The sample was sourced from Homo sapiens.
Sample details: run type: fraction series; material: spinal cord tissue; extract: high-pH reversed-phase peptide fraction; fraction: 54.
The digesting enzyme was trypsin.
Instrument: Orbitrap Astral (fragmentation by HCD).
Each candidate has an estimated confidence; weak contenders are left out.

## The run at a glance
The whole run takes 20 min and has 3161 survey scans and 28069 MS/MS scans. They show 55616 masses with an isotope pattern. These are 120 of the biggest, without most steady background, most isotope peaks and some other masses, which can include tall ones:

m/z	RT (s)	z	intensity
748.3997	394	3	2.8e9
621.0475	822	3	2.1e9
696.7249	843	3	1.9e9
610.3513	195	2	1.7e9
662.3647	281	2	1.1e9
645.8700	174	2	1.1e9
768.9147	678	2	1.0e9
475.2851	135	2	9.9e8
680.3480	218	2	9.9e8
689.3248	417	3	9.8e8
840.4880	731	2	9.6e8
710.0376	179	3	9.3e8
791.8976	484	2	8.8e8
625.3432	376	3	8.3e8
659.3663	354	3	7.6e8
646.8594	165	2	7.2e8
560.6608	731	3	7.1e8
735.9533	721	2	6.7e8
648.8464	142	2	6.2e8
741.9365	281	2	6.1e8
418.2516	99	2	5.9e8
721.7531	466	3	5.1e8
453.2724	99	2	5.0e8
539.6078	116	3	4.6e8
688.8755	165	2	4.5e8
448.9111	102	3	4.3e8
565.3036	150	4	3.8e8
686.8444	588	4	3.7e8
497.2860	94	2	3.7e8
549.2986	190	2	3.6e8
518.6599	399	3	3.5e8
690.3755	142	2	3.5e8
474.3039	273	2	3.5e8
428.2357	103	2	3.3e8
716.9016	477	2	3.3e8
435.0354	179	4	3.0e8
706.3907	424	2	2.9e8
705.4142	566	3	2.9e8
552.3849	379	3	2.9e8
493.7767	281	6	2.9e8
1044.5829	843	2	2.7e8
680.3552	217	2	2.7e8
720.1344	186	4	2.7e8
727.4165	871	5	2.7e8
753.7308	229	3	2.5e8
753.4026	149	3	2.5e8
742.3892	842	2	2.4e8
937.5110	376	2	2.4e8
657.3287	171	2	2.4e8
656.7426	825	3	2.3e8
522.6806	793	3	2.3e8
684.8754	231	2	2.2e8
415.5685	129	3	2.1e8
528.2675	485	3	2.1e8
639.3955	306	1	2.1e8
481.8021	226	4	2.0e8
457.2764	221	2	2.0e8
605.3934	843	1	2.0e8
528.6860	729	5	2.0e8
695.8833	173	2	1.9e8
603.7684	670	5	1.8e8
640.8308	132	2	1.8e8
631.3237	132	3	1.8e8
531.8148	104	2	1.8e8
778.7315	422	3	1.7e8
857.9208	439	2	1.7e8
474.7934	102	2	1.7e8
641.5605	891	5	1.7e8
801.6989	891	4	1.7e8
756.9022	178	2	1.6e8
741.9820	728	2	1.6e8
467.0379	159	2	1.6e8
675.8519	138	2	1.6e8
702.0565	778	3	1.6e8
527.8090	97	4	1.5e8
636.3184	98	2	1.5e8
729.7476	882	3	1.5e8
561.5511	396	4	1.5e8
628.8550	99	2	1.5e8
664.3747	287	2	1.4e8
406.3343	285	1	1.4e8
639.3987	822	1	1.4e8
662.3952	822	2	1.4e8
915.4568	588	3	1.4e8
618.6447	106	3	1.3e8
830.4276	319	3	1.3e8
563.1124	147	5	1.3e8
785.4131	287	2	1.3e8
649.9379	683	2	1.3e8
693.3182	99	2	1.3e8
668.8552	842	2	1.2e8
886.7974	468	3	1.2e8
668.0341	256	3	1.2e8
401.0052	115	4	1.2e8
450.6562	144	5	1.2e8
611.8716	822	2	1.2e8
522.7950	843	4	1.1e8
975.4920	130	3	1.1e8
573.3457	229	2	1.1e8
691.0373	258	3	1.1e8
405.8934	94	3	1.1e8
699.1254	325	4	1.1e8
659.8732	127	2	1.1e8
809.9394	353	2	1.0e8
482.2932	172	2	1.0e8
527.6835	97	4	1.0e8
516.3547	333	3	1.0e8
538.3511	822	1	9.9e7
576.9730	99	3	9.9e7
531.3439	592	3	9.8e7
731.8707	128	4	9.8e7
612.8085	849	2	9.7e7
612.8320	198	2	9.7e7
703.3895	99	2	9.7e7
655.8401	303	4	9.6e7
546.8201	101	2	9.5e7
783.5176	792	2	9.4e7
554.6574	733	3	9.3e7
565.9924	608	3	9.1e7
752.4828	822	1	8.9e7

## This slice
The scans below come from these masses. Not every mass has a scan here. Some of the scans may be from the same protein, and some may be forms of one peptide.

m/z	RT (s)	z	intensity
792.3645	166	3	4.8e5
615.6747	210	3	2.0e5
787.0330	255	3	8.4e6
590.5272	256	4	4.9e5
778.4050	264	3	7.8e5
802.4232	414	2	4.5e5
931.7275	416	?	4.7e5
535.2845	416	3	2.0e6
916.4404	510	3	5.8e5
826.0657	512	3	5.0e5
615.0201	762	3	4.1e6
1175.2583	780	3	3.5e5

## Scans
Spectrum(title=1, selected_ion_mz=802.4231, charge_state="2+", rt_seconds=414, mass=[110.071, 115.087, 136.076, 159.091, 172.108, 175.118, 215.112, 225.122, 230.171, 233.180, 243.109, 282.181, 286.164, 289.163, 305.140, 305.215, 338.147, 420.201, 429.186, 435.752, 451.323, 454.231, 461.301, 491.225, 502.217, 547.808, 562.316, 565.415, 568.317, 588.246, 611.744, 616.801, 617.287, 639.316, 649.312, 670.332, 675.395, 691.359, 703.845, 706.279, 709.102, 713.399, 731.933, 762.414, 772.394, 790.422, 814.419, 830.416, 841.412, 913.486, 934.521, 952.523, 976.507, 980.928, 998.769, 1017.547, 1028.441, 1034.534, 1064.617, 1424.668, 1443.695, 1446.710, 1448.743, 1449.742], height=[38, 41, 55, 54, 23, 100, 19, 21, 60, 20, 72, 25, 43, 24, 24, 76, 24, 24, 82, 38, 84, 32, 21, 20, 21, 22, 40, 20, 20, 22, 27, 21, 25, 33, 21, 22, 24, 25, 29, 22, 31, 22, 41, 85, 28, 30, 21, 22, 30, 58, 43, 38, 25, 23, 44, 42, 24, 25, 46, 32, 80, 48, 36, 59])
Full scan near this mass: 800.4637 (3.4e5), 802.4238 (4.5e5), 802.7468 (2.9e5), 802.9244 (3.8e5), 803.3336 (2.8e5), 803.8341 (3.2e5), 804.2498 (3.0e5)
Proposed sequence: [+304.2071]-QEEVWPALGDR, 0.99
Source protein: Huntingtin (HTT, P42858)
Peak annotations:
m/z 159.091: immonium W
m/z 175.118: y1
m/z 305.215: whole tag
m/z 562.316: b2
m/z 691.359: b3
m/z 790.422: b4
m/z 814.419: y7
m/z 913.486: y8
m/z 976.507: b5

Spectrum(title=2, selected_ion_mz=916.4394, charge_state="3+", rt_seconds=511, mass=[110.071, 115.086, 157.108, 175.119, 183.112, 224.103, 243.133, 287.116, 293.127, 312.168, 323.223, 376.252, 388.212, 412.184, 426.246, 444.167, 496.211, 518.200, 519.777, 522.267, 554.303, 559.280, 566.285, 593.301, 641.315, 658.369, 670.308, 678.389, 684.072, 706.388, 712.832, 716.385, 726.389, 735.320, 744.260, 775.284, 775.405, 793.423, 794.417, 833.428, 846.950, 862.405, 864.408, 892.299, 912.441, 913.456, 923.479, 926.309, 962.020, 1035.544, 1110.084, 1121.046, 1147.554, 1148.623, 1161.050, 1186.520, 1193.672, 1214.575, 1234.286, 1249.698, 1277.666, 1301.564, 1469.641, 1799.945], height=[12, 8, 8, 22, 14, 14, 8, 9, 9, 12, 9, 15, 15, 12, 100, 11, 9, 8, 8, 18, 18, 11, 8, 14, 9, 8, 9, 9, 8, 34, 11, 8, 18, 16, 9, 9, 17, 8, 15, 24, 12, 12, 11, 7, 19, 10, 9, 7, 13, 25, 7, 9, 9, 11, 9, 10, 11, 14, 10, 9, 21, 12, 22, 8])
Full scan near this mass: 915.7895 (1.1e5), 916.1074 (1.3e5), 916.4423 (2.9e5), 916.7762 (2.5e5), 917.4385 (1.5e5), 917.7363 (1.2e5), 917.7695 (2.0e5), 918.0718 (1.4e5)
Proposed sequence: [+304.2071]-C[+57.0215]GALSLELEPADC[+57.0215]GQDTAGAPPGR selected as M+1, 0.99
Source protein: Heat shock 70 kDa protein 12B (HSPA12B, Q96MM6)
Peak annotations:
m/z 157.108: y1-H2O
m/z 175.119: y1
m/z 243.133: LE internal
m/z 312.168: y3-NH3
m/z 426.246: y4
m/z 522.267: b2
m/z 554.303: y6
m/z 593.301: b3
m/z 678.389: a4
m/z 706.388: b4
m/z 726.389: y8
m/z 735.320: y15^2+
m/z 775.405: b5-H2O
m/z 793.423: b5
m/z 1035.544: b7
m/z 1148.623: b8
m/z 1186.520: y12
m/z 1277.666: b9
m/z 1301.564: y13
m/z 1469.641: y15

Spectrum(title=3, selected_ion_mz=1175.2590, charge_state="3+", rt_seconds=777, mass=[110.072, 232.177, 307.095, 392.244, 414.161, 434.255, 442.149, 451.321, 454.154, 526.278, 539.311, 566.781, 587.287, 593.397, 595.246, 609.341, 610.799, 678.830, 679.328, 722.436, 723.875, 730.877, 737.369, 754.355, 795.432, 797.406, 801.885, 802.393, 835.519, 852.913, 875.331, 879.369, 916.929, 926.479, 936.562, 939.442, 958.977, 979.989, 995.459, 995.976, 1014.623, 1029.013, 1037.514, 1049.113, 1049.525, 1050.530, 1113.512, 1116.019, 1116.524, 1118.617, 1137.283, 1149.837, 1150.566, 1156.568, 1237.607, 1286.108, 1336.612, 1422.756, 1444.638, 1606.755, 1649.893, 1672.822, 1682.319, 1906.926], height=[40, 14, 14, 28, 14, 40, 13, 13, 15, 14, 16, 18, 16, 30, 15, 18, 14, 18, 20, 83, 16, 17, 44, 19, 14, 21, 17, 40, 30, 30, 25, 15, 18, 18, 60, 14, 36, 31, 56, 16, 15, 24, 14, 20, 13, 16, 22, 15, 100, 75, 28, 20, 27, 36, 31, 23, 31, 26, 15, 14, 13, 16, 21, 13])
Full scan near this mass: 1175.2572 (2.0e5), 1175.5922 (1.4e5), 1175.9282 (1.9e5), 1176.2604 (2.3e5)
Proposed sequence: [+304.2071]-SFPSYYTSHVQ[+0.9840]EEQIEVEETIEAAK[+304.2071], 0.90; else [+304.2071]-SFPSYYTSHVQEEQ[+0.9840]IEVEETIEAAK[+304.2071], 0.10
Source protein: Neurofilament light polypeptide (NEFL, P07196)
Peak annotations for the first candidate:
m/z 110.072: immonium H
m/z 392.244: b1
m/z 414.161: SYY internal
m/z 451.321: y1
m/z 539.311: b2
m/z 593.397: y3
m/z 678.830: b9-H2O^2+
m/z 679.328: b9-H2O^2+ iso1
m/z 722.436: y4
m/z 737.369: b10^2+
m/z 801.885: b11^2+
m/z 835.519: y5
m/z 936.562: y6
m/z 1049.525: b6
m/z 1050.530: b6 iso1
m/z 1116.019: b16^2+
m/z 1150.566: b7
m/z 1156.568: b17-H2O^2+
m/z 1237.607: b8
m/z 1286.108: b19-NH3^2+
m/z 1336.612: b20-NH3^2+
m/z 1422.756: y10

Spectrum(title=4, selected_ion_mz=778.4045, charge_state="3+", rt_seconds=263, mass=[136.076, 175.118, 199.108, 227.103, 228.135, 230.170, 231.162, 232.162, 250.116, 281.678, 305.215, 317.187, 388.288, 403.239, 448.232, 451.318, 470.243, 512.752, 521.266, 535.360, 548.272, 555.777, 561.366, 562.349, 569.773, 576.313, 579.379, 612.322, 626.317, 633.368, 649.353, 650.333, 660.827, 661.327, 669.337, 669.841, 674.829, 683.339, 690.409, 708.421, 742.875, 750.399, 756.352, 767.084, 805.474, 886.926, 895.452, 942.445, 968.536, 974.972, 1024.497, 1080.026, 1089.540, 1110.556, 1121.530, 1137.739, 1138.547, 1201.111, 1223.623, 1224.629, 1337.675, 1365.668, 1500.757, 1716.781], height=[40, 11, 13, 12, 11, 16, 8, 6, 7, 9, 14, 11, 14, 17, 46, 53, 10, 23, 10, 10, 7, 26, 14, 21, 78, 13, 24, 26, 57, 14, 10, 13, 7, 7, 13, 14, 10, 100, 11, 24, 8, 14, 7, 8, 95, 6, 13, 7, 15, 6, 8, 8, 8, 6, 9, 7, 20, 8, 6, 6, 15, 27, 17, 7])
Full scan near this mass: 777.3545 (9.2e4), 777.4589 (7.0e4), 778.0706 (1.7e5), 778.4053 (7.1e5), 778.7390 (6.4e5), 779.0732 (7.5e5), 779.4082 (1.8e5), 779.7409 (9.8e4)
Proposed sequence: [+304.2071]-RGDFDENLNYPEQK[+304.2071], 0.99
Source protein: Vacuolar protein sorting-associated protein 29 (VPS29, Q9UBQ0)
Peak annotations:
m/z 136.076: immonium Y
m/z 199.108: PE-CO internal
m/z 227.103: PE internal
m/z 228.135: NL internal
m/z 231.162: b1^2+
m/z 281.678: y2-NH3^2+
m/z 305.215: whole tag
m/z 317.187: b3^2+
m/z 403.239: y4^2+
m/z 448.232: b5^2+
m/z 451.318: y1
m/z 512.752: b6^2+
m/z 561.366: y2-H2O
m/z 562.349: y2-NH3
m/z 569.773: b7^2+
m/z 579.379: y2
m/z 626.317: b8^2+
m/z 633.368: b3
m/z 674.829: b9-NH3^2+
m/z 683.339: b9^2+
m/z 690.409: y3-H2O
m/z 708.421: y3
m/z 756.352: b10-NH3^2+
m/z 805.474: y4
m/z 895.452: b5
m/z 968.536: y5
m/z 1024.497: b6
m/z 1110.556: a7
m/z 1121.530: b7-NH3
m/z 1138.547: b7
m/z 1337.675: a9
m/z 1365.668: b9

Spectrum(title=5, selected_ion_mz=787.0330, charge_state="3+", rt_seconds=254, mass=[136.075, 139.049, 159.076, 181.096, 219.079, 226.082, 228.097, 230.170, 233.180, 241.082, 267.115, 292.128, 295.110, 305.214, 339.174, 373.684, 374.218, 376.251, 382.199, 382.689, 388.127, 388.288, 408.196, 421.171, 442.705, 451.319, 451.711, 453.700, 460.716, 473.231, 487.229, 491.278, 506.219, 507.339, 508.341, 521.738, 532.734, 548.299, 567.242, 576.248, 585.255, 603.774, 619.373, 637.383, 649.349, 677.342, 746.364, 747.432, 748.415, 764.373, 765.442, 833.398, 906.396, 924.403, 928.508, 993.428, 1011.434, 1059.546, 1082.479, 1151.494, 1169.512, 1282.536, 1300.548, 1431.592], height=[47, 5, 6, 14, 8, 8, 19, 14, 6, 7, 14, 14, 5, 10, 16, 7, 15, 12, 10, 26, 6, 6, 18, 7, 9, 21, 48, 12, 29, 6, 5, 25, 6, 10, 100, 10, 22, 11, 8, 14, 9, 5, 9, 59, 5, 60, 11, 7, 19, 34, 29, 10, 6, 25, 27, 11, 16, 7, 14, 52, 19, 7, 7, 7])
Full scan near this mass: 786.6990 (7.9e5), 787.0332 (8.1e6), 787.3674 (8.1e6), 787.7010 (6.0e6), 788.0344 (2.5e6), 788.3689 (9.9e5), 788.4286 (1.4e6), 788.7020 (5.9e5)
Proposed sequence: [+304.2071]-ADGESC[+57.0215]SASMMYQEGK[+304.2071], 0.99
Source protein: Antithrombin-III (SERPINC1, P01008)
Peak annotations:
m/z 136.075: immonium Y
m/z 159.076: SA internal
m/z 219.079: SM internal
m/z 267.115: MY-CO internal
m/z 292.128: YQ internal
m/z 295.110: MY internal
m/z 305.214: whole tag
m/z 374.218: y4-H2O^2+
m/z 376.251: b1
m/z 421.171: YQE internal
m/z 451.319: y1
m/z 491.278: b2
m/z 508.341: y2
m/z 548.299: b3
m/z 619.373: y3-H2O
m/z 637.383: y3
m/z 649.349: a4
m/z 677.342: b4
m/z 746.364: b5-H2O
m/z 747.432: y4-H2O
m/z 748.415: y4-NH3
m/z 764.373: b5
m/z 765.442: y4
m/z 906.396: y13^2+
m/z 924.403: b6
m/z 928.508: y5
m/z 993.428: b7-H2O
m/z 1011.434: b7
m/z 1059.546: y6
m/z 1082.479: b8
m/z 1151.494: b9-H2O
m/z 1169.512: b9
m/z 1282.536: b10-H2O
m/z 1300.548: b10
m/z 1431.592: b11

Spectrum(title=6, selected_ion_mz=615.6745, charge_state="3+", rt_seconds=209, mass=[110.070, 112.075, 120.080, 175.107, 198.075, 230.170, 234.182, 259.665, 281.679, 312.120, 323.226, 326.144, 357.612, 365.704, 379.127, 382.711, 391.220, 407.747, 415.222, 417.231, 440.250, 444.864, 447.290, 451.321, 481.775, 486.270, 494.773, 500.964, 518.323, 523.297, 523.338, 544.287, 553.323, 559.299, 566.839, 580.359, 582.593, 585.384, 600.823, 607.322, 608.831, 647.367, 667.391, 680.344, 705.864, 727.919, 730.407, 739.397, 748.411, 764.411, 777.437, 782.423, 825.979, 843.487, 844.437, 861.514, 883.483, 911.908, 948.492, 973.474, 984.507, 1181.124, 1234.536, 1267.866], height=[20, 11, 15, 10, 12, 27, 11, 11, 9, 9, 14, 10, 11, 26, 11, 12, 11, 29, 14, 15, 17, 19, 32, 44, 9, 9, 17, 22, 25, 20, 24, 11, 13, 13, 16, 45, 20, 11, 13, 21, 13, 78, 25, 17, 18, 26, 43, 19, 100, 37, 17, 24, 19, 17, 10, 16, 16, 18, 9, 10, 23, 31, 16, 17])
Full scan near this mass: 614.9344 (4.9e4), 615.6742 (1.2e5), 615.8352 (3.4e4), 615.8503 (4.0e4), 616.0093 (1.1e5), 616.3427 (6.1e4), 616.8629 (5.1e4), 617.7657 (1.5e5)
Proposed sequence: [+304.2071]-AAAETITTDSEK[+304.2071], 0.99
Source protein: Cullin-5 (CUL5, Q93034)
Peak annotations:
m/z 281.679: y2-H2O^2+
m/z 382.711: y4-H2O^2+
m/z 417.231: TITT internal
m/z 447.290: b2
m/z 451.321: y1
m/z 518.323: b3
m/z 580.359: y2
m/z 647.367: b4
m/z 667.391: y3
m/z 730.407: b5-H2O
m/z 748.411: b5
m/z 764.411: y4-H2O
m/z 782.423: y4
m/z 843.487: b6-H2O
m/z 861.514: b6
m/z 883.483: y5
m/z 984.507: y6

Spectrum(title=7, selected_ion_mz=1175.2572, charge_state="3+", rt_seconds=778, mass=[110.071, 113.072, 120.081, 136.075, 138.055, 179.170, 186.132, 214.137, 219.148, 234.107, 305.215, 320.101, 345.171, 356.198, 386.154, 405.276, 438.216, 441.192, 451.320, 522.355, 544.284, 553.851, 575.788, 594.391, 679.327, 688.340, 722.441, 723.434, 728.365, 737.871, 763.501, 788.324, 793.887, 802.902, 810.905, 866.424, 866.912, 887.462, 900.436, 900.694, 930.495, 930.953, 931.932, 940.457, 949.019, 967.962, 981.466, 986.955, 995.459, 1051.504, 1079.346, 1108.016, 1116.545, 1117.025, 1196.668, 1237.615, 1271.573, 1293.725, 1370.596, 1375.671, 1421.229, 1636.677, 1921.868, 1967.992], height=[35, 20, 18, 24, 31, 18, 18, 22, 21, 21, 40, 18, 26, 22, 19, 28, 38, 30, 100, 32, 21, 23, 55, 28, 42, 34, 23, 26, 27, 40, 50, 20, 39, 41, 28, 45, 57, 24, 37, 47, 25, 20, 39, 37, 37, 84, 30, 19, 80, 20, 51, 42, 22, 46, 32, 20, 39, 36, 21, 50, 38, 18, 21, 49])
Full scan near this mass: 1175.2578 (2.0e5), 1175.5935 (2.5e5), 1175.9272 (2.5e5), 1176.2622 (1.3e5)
Proposed sequence: unassigned

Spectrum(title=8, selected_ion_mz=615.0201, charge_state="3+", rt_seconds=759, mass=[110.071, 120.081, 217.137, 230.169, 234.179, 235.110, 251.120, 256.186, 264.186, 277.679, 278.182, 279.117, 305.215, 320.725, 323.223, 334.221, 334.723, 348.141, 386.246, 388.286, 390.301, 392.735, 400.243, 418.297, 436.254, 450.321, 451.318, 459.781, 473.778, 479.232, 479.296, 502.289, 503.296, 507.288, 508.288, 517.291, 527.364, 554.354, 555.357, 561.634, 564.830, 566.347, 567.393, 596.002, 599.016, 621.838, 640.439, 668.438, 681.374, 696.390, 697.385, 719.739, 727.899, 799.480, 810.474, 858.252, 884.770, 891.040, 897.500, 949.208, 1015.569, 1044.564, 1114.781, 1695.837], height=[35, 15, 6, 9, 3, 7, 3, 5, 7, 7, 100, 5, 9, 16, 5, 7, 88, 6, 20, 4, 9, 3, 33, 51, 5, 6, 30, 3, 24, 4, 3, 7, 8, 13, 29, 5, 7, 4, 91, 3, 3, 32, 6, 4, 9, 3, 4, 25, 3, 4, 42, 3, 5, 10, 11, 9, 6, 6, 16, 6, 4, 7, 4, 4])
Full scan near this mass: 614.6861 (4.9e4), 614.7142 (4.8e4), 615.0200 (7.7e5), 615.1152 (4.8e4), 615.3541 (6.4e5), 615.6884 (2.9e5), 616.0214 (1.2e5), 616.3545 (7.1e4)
Proposed sequence: [+304.2071]-LHLMFSLMDK[+304.2071], 0.99
Source protein: Cullin-5 (CUL5, Q93034)
Peak annotations:
m/z 110.071: immonium H
m/z 120.081: immonium F
m/z 251.120: MF-CO internal
m/z 278.182: b2^2+
m/z 279.117: MF internal
m/z 305.215: whole tag
m/z 334.723: b3^2+
m/z 390.301: a1
m/z 400.243: b4^2+
m/z 418.297: b1
m/z 451.318: y1
m/z 473.778: b5^2+
m/z 479.232: LMFS internal
m/z 508.288: b6-H2O^2+
m/z 517.291: b6^2+
m/z 527.364: a2
m/z 555.357: b2
m/z 564.830: b7-H2O^2+
m/z 566.347: y2
m/z 640.439: a3
m/z 668.438: b3
m/z 697.385: y3
m/z 799.480: b4
m/z 810.474: y4
m/z 897.500: y5
m/z 1015.569: b6-H2O
m/z 1044.564: y6

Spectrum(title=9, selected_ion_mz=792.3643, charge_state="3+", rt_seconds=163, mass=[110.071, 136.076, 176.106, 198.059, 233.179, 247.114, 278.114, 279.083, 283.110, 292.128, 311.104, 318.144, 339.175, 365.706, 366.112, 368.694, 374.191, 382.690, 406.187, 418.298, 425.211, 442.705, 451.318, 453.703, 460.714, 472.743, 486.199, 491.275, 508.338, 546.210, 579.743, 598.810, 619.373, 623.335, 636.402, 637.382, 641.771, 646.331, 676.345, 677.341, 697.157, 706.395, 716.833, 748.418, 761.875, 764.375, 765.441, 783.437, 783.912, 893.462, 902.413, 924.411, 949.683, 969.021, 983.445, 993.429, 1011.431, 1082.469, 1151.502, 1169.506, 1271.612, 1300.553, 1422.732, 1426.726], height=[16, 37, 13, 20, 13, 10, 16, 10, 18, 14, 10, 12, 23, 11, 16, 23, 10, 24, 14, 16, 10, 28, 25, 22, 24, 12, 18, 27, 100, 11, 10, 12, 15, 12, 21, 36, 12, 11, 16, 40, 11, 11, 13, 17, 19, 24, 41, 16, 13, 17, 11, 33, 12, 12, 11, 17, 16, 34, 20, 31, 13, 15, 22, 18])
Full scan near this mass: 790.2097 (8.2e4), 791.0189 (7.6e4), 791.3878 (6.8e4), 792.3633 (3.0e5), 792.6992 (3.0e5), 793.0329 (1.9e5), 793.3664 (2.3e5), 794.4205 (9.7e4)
Compared with scan 5, this peptide measures about 15.99 Da heavier. Recurring here: that scan's b7, b8, b9, b10, y1, y2, y3 and y4.
Proposed sequence: [+304.2071]-ADGESC[+57.0215]SASMM[+15.9949]YQEGK[+304.2071], 0.70; else [+304.2071]-ADGESC[+57.0215]SASM[+15.9949]MYQEGK[+304.2071], 0.30
Source protein: Antithrombin-III (SERPINC1, P01008)
Peak annotations for the first candidate:
m/z 136.076: immonium Y
m/z 279.083: MM[+15.9949] internal
m/z 283.110: M[+15.9949]Y-CO internal
m/z 292.128: YQ internal
m/z 311.104: M[+15.9949]Y internal
m/z 366.112: SMM[+15.9949] internal
m/z 451.318: y1
m/z 491.275: b2
m/z 508.338: y2
m/z 619.373: y3-H2O
m/z 637.382: y3
m/z 677.341: b4
m/z 748.418: y4-NH3
m/z 764.375: b5
m/z 765.441: y4
m/z 924.411: b6
m/z 983.445: a7
m/z 993.429: b7-H2O
m/z 1011.431: b7
m/z 1082.469: b8
m/z 1151.502: b9-H2O
m/z 1169.506: b9
m/z 1300.553: b10

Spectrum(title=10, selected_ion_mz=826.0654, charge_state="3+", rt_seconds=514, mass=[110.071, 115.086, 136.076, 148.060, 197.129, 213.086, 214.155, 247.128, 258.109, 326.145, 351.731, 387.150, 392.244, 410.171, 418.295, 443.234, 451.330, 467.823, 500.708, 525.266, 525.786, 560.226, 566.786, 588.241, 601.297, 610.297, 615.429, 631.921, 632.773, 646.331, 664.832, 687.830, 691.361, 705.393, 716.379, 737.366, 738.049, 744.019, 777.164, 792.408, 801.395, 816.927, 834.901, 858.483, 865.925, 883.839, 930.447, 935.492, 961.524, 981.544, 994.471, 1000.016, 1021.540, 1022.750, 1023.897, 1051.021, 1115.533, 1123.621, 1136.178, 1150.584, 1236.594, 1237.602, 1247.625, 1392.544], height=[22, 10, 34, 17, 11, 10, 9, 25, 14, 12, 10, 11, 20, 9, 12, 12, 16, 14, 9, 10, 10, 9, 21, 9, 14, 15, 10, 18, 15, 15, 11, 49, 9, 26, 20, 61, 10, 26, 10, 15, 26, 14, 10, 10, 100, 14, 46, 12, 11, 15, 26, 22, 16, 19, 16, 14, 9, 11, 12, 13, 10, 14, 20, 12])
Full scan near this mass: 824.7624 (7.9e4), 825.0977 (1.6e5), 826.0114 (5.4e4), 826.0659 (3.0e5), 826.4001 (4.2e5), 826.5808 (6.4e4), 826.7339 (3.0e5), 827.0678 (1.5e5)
Against scan 3, this peptide measures about 1047.58 Da lighter. Shared peaks include scan 3's b1, b7, b8 and b10^2+.
Proposed sequence: [+304.2071]-SFPSYYTSHVQEEQIEVE, 0.99
Source protein: Neurofilament light polypeptide (NEFL, P07196)
Peak annotations:
m/z 110.071: immonium H
m/z 136.076: immonium Y
m/z 148.060: y1
m/z 247.128: y2
m/z 258.109: QE internal
m/z 326.145: TSH internal
m/z 387.150: QEE internal
m/z 392.244: b1
m/z 687.830: b9^2+
m/z 705.393: b4-H2O
m/z 737.366: b10^2+
m/z 792.408: b11-H2O^2+
m/z 801.395: b11^2+
m/z 865.925: b12^2+
m/z 930.447: b13^2+
m/z 994.471: b14^2+
m/z 1051.021: b15^2+
m/z 1115.533: b16^2+
m/z 1150.584: b7
m/z 1237.602: b8

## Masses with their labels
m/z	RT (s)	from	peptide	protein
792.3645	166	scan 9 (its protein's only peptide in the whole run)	[+304.2071]-ADGESC[+57.0215]SASMM[+15.9949]YQEGK[+304.2071] (site uncertain)	SERPINC1 (rests on one peptide)
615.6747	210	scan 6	[+304.2071]-AAAETITTDSEK[+304.2071]	CUL5
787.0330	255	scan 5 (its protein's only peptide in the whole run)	[+304.2071]-ADGESC[+57.0215]SASMMYQEGK[+304.2071]	SERPINC1 (rests on one peptide)
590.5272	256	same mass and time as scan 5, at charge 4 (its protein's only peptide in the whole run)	[+304.2071]-ADGESC[+57.0215]SASMMYQEGK[+304.2071]	SERPINC1 (rests on one peptide)
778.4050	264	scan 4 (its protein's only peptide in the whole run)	[+304.2071]-RGDFDENLNYPEQK[+304.2071]	VPS29 (rests on one peptide)
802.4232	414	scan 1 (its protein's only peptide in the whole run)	[+304.2071]-QEEVWPALGDR	HTT (rests on one peptide)
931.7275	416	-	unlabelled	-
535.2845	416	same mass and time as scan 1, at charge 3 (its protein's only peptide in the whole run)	[+304.2071]-QEEVWPALGDR	HTT (rests on one peptide)
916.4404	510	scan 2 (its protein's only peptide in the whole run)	[+304.2071]-C[+57.0215]GALSLELEPADC[+57.0215]GQDTAGAPPGR selected as M+1	HSPA12B (rests on one peptide)
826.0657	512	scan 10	[+304.2071]-SFPSYYTSHVQEEQIEVE	NEFL
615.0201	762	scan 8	[+304.2071]-LHLMFSLMDK[+304.2071]	CUL5
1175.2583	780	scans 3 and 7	[+304.2071]-SFPSYYTSHVQ[+0.9840]EEQIEVEETIEAAK[+304.2071] (site uncertain)	NEFL

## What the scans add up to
- Scans 3 and 10: 2 peptides of Neurofilament light polypeptide (NEFL, P07196). These scans cover residues 438-462 of its 543 residues.
- Scans 6 and 8: 2 peptides of Cullin-5 (CUL5, Q93034). These scans cover residues 293-302 and 328-339 of its 780 residues.